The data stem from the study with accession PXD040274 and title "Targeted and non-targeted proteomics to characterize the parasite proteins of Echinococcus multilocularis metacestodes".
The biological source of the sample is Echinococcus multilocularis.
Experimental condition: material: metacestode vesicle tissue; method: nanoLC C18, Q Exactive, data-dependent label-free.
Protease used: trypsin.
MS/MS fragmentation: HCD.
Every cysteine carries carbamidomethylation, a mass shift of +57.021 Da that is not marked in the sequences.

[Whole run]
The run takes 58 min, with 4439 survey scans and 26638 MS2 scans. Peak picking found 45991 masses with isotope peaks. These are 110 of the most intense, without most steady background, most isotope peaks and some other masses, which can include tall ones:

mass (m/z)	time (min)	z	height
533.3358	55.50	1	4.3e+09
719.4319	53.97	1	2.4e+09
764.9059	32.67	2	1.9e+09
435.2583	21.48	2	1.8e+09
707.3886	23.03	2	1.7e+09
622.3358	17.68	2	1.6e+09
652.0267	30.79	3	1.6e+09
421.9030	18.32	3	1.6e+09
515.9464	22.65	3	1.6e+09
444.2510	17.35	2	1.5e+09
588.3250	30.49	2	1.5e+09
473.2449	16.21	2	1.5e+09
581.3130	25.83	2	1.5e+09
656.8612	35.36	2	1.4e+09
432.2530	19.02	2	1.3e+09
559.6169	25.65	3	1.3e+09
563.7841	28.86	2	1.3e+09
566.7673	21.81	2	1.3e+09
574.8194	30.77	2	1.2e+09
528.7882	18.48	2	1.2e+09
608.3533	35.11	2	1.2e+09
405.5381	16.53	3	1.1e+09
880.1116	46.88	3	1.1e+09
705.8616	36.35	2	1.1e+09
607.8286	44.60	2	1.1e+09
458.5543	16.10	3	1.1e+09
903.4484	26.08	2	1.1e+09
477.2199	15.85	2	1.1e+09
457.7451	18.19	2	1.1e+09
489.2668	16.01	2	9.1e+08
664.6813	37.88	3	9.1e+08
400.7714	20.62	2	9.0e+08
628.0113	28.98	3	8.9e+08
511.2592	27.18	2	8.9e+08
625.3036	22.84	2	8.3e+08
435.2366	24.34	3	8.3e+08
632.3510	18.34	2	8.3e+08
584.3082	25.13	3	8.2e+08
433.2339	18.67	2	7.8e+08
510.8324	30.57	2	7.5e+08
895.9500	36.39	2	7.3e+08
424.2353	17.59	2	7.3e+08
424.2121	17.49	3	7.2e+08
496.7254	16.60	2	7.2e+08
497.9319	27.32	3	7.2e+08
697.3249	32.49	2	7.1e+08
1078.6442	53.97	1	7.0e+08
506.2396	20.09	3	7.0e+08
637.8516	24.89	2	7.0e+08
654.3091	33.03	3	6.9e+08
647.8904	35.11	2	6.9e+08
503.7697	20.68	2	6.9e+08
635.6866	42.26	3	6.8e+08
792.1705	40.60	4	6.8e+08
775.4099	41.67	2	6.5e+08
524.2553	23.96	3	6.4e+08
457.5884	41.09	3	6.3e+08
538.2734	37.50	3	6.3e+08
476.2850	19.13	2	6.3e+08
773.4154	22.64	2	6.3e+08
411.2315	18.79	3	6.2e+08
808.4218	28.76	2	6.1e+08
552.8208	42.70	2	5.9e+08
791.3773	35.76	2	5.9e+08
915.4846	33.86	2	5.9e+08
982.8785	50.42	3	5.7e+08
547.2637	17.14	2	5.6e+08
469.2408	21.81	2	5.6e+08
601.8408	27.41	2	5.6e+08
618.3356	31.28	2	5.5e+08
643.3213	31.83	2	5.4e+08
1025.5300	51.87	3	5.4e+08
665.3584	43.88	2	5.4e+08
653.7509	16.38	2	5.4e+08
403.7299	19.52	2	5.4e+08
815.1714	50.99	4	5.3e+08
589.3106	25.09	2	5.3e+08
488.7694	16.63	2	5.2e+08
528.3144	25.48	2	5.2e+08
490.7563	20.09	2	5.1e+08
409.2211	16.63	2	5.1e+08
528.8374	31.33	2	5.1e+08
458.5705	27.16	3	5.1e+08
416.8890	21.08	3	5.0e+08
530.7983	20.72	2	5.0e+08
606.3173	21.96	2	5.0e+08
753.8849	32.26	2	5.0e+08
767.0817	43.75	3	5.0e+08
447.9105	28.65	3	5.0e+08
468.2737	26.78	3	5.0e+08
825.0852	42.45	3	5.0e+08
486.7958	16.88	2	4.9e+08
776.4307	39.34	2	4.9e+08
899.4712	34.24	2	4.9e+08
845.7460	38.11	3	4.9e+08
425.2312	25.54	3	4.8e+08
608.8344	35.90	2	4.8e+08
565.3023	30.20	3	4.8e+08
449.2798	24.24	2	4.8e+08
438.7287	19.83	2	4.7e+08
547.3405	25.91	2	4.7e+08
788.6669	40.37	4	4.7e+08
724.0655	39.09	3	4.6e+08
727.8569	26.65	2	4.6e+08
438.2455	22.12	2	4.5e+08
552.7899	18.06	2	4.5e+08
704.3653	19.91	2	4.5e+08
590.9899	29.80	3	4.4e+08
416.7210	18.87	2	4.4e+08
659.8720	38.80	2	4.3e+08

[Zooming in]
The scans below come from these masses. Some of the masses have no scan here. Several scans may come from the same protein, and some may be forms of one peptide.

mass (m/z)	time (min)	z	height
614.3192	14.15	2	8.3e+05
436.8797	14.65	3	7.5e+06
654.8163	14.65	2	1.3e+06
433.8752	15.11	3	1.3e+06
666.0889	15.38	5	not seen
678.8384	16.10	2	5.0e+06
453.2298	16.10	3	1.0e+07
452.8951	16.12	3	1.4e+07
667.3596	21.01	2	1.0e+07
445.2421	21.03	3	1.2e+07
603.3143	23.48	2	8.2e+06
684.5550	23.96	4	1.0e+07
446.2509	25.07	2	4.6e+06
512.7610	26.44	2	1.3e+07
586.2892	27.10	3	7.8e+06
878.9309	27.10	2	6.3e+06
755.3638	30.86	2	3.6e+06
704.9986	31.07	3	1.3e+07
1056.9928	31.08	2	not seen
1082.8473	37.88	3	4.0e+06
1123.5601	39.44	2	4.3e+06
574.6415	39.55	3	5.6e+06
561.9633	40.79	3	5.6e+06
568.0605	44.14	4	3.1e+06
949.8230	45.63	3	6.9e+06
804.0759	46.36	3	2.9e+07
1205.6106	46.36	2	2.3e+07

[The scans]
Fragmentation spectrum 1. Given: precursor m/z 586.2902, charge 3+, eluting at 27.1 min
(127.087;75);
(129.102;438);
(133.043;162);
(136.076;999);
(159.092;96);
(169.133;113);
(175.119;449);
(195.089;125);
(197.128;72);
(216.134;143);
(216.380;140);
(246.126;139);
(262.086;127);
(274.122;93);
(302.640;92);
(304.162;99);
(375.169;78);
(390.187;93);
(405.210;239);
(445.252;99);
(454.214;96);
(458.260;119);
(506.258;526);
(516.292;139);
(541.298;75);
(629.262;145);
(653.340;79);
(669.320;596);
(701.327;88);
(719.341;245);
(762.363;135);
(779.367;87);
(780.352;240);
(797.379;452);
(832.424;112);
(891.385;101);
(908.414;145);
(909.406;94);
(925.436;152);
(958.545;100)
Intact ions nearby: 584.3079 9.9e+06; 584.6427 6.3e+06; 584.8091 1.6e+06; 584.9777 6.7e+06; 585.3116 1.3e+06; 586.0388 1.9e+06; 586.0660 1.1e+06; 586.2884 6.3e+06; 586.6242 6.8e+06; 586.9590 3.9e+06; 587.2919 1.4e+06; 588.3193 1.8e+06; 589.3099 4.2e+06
ID: SKLETCLQQYTTER
Confidence in the match: high
From: Heat shock 70 kDa protein 4 (EmuJ_000938600, A0A068YEG5)
Peak annotations: 133.043 imm. C(cam), 136.076 imm. Y, 175.119 y1, 216.134 b2, 246.126 int CL-CO, 262.086 int TC, 274.122 int CL, 304.162 y2, 375.169 int TCL, 390.187 y6-H2O(2+), 405.210 y3, 454.214 y7-H2O(2+), 458.260 b4, 506.258 y4, 541.298 b5-H2O, 669.320 y5, 701.327 b6-H2O, 719.341 b6, 762.363 y12-H2O(2+), 779.367 y6-H2O, 780.352 y6-NH3, 797.379 y6, 832.424 b7, 908.414 y7-NH3, 925.436 y7

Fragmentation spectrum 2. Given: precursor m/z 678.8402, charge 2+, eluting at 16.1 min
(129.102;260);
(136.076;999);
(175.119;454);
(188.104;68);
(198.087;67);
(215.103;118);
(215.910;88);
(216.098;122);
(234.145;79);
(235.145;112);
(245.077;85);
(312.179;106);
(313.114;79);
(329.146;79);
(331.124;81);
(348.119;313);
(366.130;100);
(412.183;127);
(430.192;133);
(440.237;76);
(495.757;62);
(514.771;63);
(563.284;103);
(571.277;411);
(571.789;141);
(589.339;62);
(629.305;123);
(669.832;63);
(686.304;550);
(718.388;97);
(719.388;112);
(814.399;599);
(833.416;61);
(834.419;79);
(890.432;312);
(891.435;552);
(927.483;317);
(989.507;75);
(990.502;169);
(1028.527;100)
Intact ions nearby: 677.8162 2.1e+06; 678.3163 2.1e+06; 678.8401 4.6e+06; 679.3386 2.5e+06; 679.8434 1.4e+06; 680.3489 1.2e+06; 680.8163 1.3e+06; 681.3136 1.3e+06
ID: VDNTLKDMQHR
Confidence in the match: high
From: Heat shock 70 kDa protein 4 (EmuJ_000938600, A0A068YEG5)
Peak annotations: 175.119 y1, 188.104 int NT-CO, 198.087 int NT-H2O, 215.103 b2, 216.098 int NT, 312.179 y2, 313.114 int DNT-H2O, 329.146 b3, 331.124 int DNT, 412.183 b4-H2O, 430.192 b4, 440.237 y3, 514.771 y8(2+), 571.277 y4, 571.789 y9(2+), 629.305 y10(2+), 669.832 precursor-H2O(2+), 686.304 y5, 814.399 y6, 927.483 y7, 1028.527 y8

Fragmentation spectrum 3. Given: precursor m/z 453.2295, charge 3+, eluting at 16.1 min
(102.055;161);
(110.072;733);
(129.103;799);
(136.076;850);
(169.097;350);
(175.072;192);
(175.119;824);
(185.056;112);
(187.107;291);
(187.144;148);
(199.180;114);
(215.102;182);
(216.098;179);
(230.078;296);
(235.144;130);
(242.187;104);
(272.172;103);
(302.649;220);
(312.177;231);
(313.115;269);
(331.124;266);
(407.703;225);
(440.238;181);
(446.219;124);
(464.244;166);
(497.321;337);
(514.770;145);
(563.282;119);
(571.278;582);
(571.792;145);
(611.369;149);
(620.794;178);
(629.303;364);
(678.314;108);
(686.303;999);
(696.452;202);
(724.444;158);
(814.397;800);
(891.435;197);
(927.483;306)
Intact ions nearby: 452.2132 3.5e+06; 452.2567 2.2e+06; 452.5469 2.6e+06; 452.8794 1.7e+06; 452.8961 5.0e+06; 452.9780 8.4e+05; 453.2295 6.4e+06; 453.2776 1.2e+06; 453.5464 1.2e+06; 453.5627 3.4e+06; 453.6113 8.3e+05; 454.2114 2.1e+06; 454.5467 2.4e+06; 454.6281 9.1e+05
ID: VDNTLKDMQHR at M+1
Confidence in the match: high
From: Heat shock 70 kDa protein 4 (EmuJ_000938600, A0A068YEG5)
Peak annotations: 110.072 imm. H, 175.119 y1, 187.107 a2, 215.102 b2, 216.098 int NT, 230.078 int DN, 242.187 int LK, 312.177 y2, 313.115 int DNT-H2O, 331.124 int DNT, 407.703 y6(2+), 440.238 y3, 464.244 y7(2+), 514.770 y8(2+), 563.282 y9-NH3(2+), 571.278 y4, 571.792 y9(2+), 620.794 y10-NH3(2+), 629.303 y10(2+), 686.303 y5, 814.397 y6, 927.483 y7

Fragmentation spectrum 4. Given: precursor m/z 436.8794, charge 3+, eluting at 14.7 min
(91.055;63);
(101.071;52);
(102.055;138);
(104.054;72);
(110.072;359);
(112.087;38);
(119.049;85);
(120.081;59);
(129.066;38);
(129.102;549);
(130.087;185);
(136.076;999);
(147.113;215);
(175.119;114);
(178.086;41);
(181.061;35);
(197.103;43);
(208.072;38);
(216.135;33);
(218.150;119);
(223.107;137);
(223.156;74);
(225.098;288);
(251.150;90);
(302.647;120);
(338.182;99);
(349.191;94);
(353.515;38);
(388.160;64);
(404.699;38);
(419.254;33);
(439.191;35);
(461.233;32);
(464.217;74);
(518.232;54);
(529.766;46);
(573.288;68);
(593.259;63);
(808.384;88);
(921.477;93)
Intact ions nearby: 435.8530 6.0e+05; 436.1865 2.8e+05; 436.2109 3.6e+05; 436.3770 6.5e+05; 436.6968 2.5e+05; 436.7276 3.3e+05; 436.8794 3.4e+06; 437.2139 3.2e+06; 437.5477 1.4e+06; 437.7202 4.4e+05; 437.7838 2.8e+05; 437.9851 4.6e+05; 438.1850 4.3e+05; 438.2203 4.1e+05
ID: YSHLSKEDMAK
Confidence in the match: high
From: Heat shock 70 kDa protein 4 (EmuJ_000938600, A0A068YEG5)
Peak annotations: 102.055 imm. E, 104.054 imm. M, 110.072 imm. H, 129.102 y1-H2O, 130.087 y1-NH3, 136.076 imm. Y, 147.113 y1, 197.103 int SH-CO, 216.135 int SK, 218.150 y2, 223.107 a2, 223.156 int HL-CO, 225.098 int SH, 251.150 int HL, 338.182 int SHL, 349.191 y3, 353.515 y9(3+), 388.160 b3, 404.699 y7(2+), 461.233 y8(2+), 464.217 y4, 529.766 y9(2+), 573.288 y10(2+), 593.259 y5, 808.384 y7, 921.477 y8

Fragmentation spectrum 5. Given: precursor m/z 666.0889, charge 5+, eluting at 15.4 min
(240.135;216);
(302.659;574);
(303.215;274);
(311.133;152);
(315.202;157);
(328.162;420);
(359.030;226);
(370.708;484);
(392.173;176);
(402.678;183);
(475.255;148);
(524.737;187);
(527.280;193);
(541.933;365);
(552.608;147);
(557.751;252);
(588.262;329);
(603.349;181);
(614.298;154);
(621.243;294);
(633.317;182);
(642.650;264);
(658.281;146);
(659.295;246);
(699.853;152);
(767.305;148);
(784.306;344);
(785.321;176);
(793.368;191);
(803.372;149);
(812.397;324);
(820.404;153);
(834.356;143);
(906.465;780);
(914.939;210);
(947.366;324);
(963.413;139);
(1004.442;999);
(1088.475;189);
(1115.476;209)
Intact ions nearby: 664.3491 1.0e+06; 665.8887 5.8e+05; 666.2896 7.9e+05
ID: no reliable match

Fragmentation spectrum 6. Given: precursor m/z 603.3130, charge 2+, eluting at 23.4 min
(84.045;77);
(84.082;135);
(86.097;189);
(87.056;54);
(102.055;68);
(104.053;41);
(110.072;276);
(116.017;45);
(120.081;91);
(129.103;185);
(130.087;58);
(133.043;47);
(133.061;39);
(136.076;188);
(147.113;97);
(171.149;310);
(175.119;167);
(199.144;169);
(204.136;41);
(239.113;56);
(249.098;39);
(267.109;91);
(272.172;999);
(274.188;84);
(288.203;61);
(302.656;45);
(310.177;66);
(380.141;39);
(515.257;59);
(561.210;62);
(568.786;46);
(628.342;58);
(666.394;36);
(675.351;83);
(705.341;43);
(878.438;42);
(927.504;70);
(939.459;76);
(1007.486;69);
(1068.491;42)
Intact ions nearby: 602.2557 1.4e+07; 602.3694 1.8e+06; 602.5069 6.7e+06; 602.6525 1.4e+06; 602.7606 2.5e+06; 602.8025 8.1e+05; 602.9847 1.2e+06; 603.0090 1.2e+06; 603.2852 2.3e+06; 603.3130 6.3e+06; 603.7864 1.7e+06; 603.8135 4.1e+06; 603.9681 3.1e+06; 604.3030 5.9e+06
ID: VVESYLAGDPR
Confidence in the match: high
From: Heat shock 70 kDa protein 4 (EmuJ_000938600, A0A068YEG5)
Peak annotations: 84.045 imm. E-H2O, 86.097 imm. L/I, 102.055 imm. E, 136.076 imm. Y, 171.149 a2, 175.119 y1, 199.144 b2, 272.172 y2, 310.177 b3-H2O, 515.257 y5, 628.342 y6, 878.438 y8, 1007.486 y9

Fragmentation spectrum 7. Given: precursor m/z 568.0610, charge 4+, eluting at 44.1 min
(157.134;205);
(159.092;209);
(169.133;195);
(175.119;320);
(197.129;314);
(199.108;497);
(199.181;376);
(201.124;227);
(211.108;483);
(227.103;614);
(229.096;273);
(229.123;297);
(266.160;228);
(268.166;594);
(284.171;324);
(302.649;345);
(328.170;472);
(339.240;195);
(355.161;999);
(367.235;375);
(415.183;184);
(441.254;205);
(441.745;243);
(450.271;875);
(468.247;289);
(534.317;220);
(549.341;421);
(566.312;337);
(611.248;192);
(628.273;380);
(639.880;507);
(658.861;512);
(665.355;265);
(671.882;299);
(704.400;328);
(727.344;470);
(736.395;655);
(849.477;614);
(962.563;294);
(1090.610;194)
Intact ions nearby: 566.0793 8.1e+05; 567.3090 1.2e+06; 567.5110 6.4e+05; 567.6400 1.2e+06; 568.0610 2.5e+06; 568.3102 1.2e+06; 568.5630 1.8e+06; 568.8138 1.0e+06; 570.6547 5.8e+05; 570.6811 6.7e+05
ID: VNGEPMVLLPEQILAMHLHK
Confidence in the match: high
From: Heat shock 70 kDa protein 4 (EmuJ_000938600, A0A068YEG5)
Peak annotations: 266.160 y2-H2O, 284.171 y2, 328.170 int PMV, 355.161 int PEQ, 441.254 int PMVL, 468.247 int LPEQ, 534.317 y4, 611.248 b6-NH3, 628.273 b6, 658.861 y11(2+), 665.355 y5, 727.344 b7, 736.395 y6, 849.477 y7, 962.563 y8, 1090.610 y9

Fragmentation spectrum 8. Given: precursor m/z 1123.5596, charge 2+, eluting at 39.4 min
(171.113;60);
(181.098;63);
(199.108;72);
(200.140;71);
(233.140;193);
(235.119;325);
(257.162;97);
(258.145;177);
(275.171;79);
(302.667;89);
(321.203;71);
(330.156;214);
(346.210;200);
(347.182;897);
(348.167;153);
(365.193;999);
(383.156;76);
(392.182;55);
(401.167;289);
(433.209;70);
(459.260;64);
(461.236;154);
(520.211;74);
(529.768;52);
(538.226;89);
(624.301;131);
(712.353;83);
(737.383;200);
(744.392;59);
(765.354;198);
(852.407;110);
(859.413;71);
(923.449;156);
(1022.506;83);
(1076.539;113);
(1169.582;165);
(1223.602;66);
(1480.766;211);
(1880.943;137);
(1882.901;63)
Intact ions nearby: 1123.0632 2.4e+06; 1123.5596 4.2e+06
ID: NLHPTSDPTIFVADLYDAQK at M+1
Confidence in the match: high
From: Heat shock 70 kDa protein 4 (EmuJ_000938600, A0A068YEG5)
Peak annotations: 171.113 int VA, 181.098 int PT-H2O, 199.108 int PT, 200.140 a2, 235.119 int HP, 257.162 y2-H2O, 258.145 y2-NH3, 275.171 y2, 346.210 y3, 347.182 b3-H2O, 348.167 b3-NH3, 365.193 b3, 392.182 int DLY, 401.167 int PTSD, 433.209 int FVAD, 459.260 int PTIF, 461.236 y4, 529.768 b10-H2O(2+), 624.301 y5, 737.383 y6, 765.354 b7, 852.407 y7, 923.449 y8, 1022.506 y9, 1076.539 b10, 1169.582 y10, 1223.602 b11, 1480.766 y13, 1880.943 y17, 1882.901 b17-NH3

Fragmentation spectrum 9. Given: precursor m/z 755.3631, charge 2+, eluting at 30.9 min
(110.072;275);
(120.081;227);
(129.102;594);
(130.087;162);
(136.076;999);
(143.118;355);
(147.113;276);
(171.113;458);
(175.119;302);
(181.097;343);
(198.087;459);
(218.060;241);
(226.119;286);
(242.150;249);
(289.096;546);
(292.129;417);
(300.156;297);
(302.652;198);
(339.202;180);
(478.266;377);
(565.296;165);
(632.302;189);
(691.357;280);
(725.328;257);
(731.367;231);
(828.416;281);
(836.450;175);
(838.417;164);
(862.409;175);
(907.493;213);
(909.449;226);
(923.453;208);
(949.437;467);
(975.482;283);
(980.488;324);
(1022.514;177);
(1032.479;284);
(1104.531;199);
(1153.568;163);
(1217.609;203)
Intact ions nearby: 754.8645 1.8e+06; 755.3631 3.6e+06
ID: GCALQAAICSPSFK
Confidence in the match: high
From: Heat shock 70 kDa protein 4 (EmuJ_000938600, A0A068YEG5)
Peak annotations: 120.081 imm. F, 129.102 y1-H2O, 130.087 y1-NH3, 147.113 y1, 218.060 b2, 289.096 b3, 478.266 y4, 565.296 y5, 725.328 y6, 838.417 y7, 909.449 y8, 980.488 y9

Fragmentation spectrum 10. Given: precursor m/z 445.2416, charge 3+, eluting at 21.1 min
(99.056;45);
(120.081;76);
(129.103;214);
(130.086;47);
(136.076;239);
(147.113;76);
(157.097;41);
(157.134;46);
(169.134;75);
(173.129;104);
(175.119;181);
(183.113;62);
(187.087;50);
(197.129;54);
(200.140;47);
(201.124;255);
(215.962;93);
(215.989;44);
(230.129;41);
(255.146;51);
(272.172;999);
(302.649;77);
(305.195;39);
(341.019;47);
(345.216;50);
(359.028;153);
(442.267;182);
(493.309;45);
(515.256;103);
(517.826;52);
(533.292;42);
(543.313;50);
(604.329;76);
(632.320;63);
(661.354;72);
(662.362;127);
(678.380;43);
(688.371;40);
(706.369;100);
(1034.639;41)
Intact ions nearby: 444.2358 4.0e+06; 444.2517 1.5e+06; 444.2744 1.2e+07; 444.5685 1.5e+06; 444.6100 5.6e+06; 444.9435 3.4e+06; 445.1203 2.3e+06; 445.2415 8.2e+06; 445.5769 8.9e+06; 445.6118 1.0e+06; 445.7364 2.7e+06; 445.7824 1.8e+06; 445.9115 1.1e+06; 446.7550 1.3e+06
Compared with scan 6, this peptide measures about 128.09 Da heavier. Shared peaks include that scan's y1, y2 and y5.
ID: KVVESYLAGDPR
Confidence in the match: fairly high
From: Heat shock 70 kDa protein 4 (EmuJ_000938600, A0A068YEG5)
Peak annotations: 136.076 imm. Y, 175.119 y1, 255.146 y2-NH3, 272.172 y2, 515.256 y5, 543.313 b5, 688.371 b6-H2O

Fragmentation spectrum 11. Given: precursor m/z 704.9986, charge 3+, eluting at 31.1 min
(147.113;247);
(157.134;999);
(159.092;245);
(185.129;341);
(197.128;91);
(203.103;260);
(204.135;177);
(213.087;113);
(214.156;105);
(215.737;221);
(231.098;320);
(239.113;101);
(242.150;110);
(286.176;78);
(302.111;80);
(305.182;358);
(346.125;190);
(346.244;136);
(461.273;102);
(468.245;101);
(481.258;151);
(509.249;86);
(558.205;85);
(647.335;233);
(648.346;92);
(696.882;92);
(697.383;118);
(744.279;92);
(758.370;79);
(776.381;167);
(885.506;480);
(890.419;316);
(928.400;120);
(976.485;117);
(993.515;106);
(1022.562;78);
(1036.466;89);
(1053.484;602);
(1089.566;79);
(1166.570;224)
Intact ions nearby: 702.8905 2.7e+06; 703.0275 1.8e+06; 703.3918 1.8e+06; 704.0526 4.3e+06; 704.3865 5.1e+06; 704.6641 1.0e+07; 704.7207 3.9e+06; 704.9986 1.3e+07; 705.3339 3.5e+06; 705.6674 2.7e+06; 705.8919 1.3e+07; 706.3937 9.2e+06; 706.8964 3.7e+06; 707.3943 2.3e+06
ID: ALTETEDWIYNEGEDAKK at M+1
Confidence in the match: high
From: Heat shock 70 kDa protein 4 (EmuJ_000938600, A0A068YEG5)
Peak annotations: 147.113 y1, 157.134 a2, 159.092 imm. W, 185.129 b2, 203.103 int TE-CO, 213.087 int TE-H2O, 231.098 int TE, 286.176 b3, 302.111 int DW, 346.125 int TED, 346.244 y3, 461.273 y4, 647.335 y6, 758.370 y7-H2O, 776.381 y7, 890.419 y8, 928.400 b8-H2O, 1036.466 y9-NH3, 1053.484 y9, 1166.570 y10

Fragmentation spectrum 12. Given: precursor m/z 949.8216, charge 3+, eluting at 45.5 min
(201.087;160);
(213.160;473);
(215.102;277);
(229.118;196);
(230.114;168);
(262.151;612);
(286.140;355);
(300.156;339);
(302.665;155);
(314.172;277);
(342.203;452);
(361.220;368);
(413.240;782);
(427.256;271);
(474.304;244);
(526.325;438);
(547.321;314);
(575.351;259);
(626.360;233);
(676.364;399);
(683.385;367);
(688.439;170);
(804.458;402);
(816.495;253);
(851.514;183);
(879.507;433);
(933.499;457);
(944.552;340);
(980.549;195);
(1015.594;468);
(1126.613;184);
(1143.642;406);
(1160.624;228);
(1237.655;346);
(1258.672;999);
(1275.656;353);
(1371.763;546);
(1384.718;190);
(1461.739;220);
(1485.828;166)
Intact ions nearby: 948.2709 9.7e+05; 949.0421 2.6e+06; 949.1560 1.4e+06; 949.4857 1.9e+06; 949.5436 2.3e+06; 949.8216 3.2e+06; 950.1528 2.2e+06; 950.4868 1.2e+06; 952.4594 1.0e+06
ID: DVAVEATTFQLPHAQLVEFTEFQAR
Confidence in the match: low
From: Heat shock 70 kDa protein 4 (EmuJ_000938600, A0A068YEG5), if the peptide is right
Peak annotations: 215.102 b2, 286.140 b3
Probably co-isolated: IVEALIDQAQQLTLVSR/2 at m/z 949.04, with 213.160 b2, 262.151 y2, 342.203 b3, 361.220 y3, 413.240 b4, 474.304 y4, 526.325 b5, 575.351 y5, 688.439 y6, 816.495 y7, 944.552 y8, 1015.594 y9, 1143.642 y10, 1258.672 y11, 1371.763 y12

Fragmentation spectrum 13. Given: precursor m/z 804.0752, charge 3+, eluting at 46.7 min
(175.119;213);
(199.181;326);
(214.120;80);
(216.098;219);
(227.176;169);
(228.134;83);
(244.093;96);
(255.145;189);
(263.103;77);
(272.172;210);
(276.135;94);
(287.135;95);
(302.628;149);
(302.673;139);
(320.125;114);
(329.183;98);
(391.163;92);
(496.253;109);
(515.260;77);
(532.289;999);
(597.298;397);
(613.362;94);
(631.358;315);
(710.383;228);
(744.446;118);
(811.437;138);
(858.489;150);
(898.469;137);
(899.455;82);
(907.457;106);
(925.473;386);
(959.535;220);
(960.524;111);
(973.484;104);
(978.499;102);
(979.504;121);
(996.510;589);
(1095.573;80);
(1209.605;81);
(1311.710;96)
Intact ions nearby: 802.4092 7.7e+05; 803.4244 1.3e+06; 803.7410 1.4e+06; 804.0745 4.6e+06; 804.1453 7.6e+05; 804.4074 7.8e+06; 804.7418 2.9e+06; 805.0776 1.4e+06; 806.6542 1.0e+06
ID: LLGSAAEQQMATNVANTITSFSR
Confidence in the match: high
From: Heat shock 70 kDa protein 4 (EmuJ_000938600, A0A068YEG5)
Peak annotations: 175.119 y1, 199.181 a2, 214.120 int NV, 216.098 int TN, 227.176 b2, 287.135 int ATN, 329.183 int NTI, 496.253 y4, 597.298 y5, 710.383 y6, 811.437 y7, 898.469 b9, 907.457 y8-H2O, 925.473 y8, 978.499 y9-H2O, 979.504 y9-H2O M+1, 996.510 y9, 1095.573 y10
Probably co-isolated: FDGALNVDLTEFQTNLVPYPR/3 at m/z 803.74, with 263.103 b2, 272.172 y2, 320.125 b3, 391.163 b4, 532.289 y4, 631.358 y5, 959.535 y8

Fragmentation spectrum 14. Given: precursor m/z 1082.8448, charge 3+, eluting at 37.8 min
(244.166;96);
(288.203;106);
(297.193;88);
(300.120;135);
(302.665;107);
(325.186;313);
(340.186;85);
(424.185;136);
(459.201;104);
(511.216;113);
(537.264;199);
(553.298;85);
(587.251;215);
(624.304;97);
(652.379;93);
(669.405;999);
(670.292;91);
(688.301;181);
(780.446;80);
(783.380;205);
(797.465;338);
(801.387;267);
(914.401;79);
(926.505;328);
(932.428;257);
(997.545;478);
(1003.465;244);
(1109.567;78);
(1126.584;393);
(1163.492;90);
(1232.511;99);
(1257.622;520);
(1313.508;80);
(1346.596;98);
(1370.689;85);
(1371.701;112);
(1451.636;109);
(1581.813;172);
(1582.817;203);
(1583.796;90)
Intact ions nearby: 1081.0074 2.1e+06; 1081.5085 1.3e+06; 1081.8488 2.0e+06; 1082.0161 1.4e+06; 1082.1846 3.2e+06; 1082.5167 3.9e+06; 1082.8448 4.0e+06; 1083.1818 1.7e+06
ID: unknown

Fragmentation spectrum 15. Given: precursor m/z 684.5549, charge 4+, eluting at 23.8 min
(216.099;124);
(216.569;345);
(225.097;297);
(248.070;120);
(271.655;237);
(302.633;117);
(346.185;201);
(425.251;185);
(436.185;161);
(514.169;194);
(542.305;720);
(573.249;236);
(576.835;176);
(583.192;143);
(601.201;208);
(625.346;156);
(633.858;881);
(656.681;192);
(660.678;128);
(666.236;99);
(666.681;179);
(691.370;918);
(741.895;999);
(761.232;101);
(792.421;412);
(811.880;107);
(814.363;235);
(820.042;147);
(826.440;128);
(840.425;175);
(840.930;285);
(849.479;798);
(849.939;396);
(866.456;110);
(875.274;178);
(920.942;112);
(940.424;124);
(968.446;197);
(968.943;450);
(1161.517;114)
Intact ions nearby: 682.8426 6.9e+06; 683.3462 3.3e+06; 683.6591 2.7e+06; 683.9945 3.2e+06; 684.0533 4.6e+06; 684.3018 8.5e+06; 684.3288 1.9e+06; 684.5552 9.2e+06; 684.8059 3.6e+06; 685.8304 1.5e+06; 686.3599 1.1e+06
ID: no reliable match

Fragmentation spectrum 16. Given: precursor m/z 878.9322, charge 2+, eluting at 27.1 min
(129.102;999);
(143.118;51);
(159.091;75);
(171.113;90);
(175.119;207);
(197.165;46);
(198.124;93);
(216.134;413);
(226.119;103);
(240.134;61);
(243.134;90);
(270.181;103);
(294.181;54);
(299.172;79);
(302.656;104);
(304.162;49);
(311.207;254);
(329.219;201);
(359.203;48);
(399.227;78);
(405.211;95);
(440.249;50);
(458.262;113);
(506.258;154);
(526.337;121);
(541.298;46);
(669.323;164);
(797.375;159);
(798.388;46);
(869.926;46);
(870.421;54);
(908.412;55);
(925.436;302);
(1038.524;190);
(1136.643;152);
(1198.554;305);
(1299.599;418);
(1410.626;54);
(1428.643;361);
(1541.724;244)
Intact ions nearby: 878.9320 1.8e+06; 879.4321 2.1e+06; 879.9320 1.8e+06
The same neutral mass as scan 1, in a different charge state and at about the same time. Recurring here: that scan's b4, y1, y2, y3, y4, y5, y6 and y7.
ID: SKLETCLQQYTTER
Confidence in the match: high
From: Heat shock 70 kDa protein 4 (EmuJ_000938600, A0A068YEG5)
Peak annotations: 175.119 y1, 198.124 b2-H2O, 216.134 b2, 243.134 int LE, 304.162 y2, 311.207 b3-H2O, 329.219 b3, 405.211 y3, 440.249 b4-H2O, 458.262 b4, 506.258 y4, 541.298 b5-H2O, 669.323 y5, 797.375 y6, 869.926 precursor-H2O(2+), 870.421 precursor-NH3(2+), 908.412 y7-NH3, 925.436 y7, 1038.524 y8, 1198.554 y9, 1299.599 y10, 1410.626 y11-H2O, 1428.643 y11, 1541.724 y12

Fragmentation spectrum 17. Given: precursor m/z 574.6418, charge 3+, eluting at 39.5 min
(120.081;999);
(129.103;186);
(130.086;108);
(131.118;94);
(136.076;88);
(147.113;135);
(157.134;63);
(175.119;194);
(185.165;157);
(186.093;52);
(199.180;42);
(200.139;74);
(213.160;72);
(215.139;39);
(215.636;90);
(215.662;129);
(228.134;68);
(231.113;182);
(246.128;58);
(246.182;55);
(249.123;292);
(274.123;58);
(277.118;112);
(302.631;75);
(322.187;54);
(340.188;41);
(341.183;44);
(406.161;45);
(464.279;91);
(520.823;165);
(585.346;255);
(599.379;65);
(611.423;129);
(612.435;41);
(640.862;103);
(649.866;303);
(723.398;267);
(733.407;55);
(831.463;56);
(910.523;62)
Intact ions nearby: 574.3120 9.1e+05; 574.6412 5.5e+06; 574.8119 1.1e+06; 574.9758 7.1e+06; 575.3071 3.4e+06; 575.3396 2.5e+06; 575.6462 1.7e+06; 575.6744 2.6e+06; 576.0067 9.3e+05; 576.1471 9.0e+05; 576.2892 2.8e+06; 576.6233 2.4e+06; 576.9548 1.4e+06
ID: EFFEEICRPLLLR
Confidence in the match: high
From: Heat shock 70 kDa protein 4 (EmuJ_000938600, A0A068YEG5)
Peak annotations: 120.081 imm. F, 175.119 y1, 246.128 int IC-CO, 249.123 a2, 274.123 int IC, 277.118 b2, 406.161 int FEE, 464.279 y7(2+), 520.823 y8(2+), 585.346 y9(2+), 611.423 y5, 640.862 y10-H2O(2+), 649.866 y10(2+), 723.398 y11(2+), 910.523 y7-NH3

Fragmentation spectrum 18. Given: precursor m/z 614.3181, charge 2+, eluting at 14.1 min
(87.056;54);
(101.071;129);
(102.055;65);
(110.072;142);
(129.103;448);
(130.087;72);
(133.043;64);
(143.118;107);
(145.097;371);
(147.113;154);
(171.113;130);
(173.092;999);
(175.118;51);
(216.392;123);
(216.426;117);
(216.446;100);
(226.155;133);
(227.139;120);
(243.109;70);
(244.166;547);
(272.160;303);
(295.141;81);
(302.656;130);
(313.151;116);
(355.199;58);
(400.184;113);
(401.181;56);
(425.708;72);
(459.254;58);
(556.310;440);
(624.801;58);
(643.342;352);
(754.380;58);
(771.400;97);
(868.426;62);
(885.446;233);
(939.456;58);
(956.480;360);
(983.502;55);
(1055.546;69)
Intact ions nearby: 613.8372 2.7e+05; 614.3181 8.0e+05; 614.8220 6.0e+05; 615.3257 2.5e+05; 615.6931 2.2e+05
ID: TAVANQSPSQPK
Confidence in the match: high
From: Heat shock 70 kDa protein 4 (EmuJ_000938600, A0A068YEG5)
Peak annotations: 87.056 imm. N, 101.071 imm. Q, 129.103 y1-H2O, 130.087 y1-NH3, 143.118 int AV-CO, 145.097 a2, 147.113 y1, 171.113 int AV, 173.092 b2, 226.155 y2-H2O, 227.139 y2-NH3, 243.109 int NQ, 244.166 y2, 272.160 b3, 295.141 int QSP-H2O, 313.151 int QSP, 355.199 y3-NH3, 400.184 int QSPS, 401.181 int ANQS, 459.254 y4, 556.310 y5, 643.342 y6, 754.380 y7-NH3, 771.400 y7, 885.446 y8, 939.456 y9-NH3, 956.480 y9, 1055.546 y10

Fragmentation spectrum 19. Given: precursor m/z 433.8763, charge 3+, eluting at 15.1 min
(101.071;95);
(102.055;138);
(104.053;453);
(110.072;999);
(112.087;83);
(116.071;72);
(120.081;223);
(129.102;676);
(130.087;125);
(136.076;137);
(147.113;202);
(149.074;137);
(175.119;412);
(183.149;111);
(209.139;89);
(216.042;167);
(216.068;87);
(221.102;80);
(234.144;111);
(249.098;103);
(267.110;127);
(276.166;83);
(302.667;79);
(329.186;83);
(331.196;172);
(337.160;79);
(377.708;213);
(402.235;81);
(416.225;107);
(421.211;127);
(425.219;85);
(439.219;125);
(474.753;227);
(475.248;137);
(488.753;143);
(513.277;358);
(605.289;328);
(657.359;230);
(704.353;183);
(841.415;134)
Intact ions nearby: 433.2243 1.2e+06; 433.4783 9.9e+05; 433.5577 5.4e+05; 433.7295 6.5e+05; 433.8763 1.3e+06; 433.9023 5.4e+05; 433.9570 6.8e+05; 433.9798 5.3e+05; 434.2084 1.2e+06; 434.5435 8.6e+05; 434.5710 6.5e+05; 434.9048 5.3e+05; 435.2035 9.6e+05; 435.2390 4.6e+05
ID: MQAQHVSEVDR
Confidence in the match: fairly high
From: non-specific serine/threonine protein kinase (EmuJ_001094600, A0A068YEK2)
Peak annotations: 101.071 imm. Q, 102.055 imm. E, 104.053 imm. M, 110.072 imm. H, 112.087 imm. R-NH3, 175.119 y1, 337.160 int AQH, 421.211 y7(2+), 605.289 y5, 704.353 y6, 841.415 y7

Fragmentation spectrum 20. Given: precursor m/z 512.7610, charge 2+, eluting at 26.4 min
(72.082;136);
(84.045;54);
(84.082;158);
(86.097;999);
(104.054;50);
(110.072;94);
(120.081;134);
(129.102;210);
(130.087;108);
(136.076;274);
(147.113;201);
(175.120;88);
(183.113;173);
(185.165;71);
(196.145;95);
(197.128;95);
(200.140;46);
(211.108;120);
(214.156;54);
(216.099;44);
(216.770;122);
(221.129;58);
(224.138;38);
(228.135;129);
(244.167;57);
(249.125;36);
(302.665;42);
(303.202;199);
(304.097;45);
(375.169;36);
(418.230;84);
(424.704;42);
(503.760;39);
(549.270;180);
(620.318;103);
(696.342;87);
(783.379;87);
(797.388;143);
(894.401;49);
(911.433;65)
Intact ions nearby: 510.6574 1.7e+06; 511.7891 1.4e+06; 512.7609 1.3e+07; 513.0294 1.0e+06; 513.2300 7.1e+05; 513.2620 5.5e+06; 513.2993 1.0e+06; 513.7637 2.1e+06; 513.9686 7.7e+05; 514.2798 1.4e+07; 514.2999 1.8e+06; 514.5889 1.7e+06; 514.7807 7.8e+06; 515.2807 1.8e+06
ID: LNTFMDGVK
Confidence in the match: high
From: Heat shock 70 kDa protein 4 (EmuJ_000938600, A0A068YEG5)
Peak annotations: 72.082 imm. V, 84.082 imm. K-NH3, 86.097 imm. L/I, 104.054 imm. M, 120.081 imm. F, 129.102 y1-H2O, 130.087 y1-NH3, 147.113 y1, 200.140 a2, 211.108 b2-NH3, 216.099 int NT, 221.129 int TF-CO, 228.135 b2, 249.125 int TF, 303.202 y3, 304.097 int MDG, 418.230 y4, 503.760 precursor-H2O(2+), 549.270 y5, 696.342 y6, 797.388 y7, 894.401 y8-NH3, 911.433 y8

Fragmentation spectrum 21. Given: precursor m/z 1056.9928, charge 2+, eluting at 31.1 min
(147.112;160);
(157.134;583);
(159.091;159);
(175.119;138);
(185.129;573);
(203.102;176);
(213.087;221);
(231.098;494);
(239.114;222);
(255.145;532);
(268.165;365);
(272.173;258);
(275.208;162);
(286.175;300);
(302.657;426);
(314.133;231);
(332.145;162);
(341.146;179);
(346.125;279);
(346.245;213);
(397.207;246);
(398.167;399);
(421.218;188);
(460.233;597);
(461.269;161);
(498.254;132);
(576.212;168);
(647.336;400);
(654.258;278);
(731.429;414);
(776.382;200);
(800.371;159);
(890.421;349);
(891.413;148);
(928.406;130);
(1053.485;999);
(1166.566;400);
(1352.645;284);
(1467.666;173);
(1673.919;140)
ID: ALTETEDWIYNEGEDAKK at M+1
Confidence in the match: high
From: Heat shock 70 kDa protein 4 (EmuJ_000938600, A0A068YEG5)
Peak annotations: 147.112 y1, 157.134 a2, 159.091 imm. W, 185.129 b2, 203.102 int TE-CO, 213.087 int TE-H2O, 231.098 int TE, 268.165 b3-H2O, 275.208 y2, 286.175 b3, 314.133 int TET-H2O, 332.145 int TET, 346.125 int TED, 346.245 y3, 397.207 b4-H2O, 461.269 y4, 498.254 b5-H2O, 647.336 y6, 776.382 y7, 890.421 y8, 928.406 b8-H2O, 1053.485 y9, 1166.566 y10, 1352.645 y11, 1467.666 y12

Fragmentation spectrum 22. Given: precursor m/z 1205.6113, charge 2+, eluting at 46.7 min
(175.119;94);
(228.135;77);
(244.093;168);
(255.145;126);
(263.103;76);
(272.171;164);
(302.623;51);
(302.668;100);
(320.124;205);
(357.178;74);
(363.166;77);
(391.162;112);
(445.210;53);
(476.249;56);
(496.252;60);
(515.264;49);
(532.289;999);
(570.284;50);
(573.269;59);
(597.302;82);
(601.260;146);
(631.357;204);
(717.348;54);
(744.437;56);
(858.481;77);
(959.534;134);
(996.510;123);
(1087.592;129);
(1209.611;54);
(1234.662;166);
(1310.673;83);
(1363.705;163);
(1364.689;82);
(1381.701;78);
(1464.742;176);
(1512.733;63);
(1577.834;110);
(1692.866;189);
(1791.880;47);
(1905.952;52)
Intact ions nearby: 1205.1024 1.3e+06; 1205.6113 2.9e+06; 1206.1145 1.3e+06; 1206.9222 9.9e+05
ID: FDGALNVDLTEFQTNLVPYPR at M+1
Confidence in the match: fairly high
From: Tubulin alpha chain (EmuJ_000886400, A0A068YD59)
Peak annotations: 175.119 y1, 228.135 int LN, 244.093 int DGA, 255.145 y2-NH3, 263.103 b2, 272.171 y2, 320.124 b3, 357.178 int DGAL, 363.166 a4, 391.162 b4, 515.264 y4-NH3, 532.289 y4, 601.260 b6-NH3, 631.357 y5, 717.348 b7, 744.437 y6, 858.481 y7, 959.534 y8, 1087.592 y9, 1234.662 y10, 1363.705 y11, 1464.742 y12, 1577.834 y13, 1692.866 y14, 1905.952 y16

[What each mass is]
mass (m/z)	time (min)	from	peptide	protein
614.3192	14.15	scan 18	TAVANQSPSQPK	Heat shock 70 kDa protein 4 (A0A068YEG5)
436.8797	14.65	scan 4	YSHLSKEDMAK	Heat shock 70 kDa protein 4 (A0A068YEG5)
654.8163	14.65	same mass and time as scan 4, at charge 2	YSHLSKEDMAK	Heat shock 70 kDa protein 4 (A0A068YEG5)
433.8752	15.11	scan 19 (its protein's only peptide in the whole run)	MQAQHVSEVDR	non-specific serine/threonine protein kinase (A0A068YEK2) (rests on one peptide)
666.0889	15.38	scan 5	no label	-
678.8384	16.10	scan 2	VDNTLKDMQHR	Heat shock 70 kDa protein 4 (A0A068YEG5)
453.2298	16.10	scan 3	VDNTLKDMQHR at M+1	Heat shock 70 kDa protein 4 (A0A068YEG5)
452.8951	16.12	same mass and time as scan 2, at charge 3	VDNTLKDMQHR	Heat shock 70 kDa protein 4 (A0A068YEG5)
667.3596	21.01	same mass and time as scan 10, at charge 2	KVVESYLAGDPR	Heat shock 70 kDa protein 4 (A0A068YEG5)
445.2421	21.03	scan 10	KVVESYLAGDPR	Heat shock 70 kDa protein 4 (A0A068YEG5)
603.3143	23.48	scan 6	VVESYLAGDPR	Heat shock 70 kDa protein 4 (A0A068YEG5)
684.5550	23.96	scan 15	no label	-
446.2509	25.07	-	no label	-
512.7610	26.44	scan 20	LNTFMDGVK	Heat shock 70 kDa protein 4 (A0A068YEG5)
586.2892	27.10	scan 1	SKLETCLQQYTTER	Heat shock 70 kDa protein 4 (A0A068YEG5)
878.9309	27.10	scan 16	SKLETCLQQYTTER	Heat shock 70 kDa protein 4 (A0A068YEG5)
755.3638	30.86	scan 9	GCALQAAICSPSFK	Heat shock 70 kDa protein 4 (A0A068YEG5)
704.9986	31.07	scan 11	ALTETEDWIYNEGEDAKK at M+1	Heat shock 70 kDa protein 4 (A0A068YEG5)
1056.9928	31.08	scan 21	ALTETEDWIYNEGEDAKK at M+1	Heat shock 70 kDa protein 4 (A0A068YEG5)
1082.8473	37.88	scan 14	no label	-
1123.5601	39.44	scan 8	NLHPTSDPTIFVADLYDAQK at M+1	Heat shock 70 kDa protein 4 (A0A068YEG5)
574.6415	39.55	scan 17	EFFEEICRPLLLR	Heat shock 70 kDa protein 4 (A0A068YEG5)
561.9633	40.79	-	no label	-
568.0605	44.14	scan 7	VNGEPMVLLPEQILAMHLHK	Heat shock 70 kDa protein 4 (A0A068YEG5)
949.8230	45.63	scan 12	DVAVEATTFQLPHAQLVEFTEFQAR (uncertain)	Heat shock 70 kDa protein 4 (A0A068YEG5), if the peptide is right
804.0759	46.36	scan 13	LLGSAAEQQMATNVANTITSFSR	Heat shock 70 kDa protein 4 (A0A068YEG5)
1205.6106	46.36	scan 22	FDGALNVDLTEFQTNLVPYPR at M+1	Tubulin alpha chain (A0A068YD59)

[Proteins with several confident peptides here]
- Scans 1, 2, 3, 4, 6, 7, 8, 9, 10, 11, 13, 16, 17, 18, 20 and 21: 13 peptides of Heat shock 70 kDa protein 4 (EmuJ_000938600, A0A068YEG5). These scans cover residues 49-71, 107-126, 306-318, 377-390, 570-581, 645-658, 666-683 and 726-788 of its 789 residues. Scan 12 may belong here too.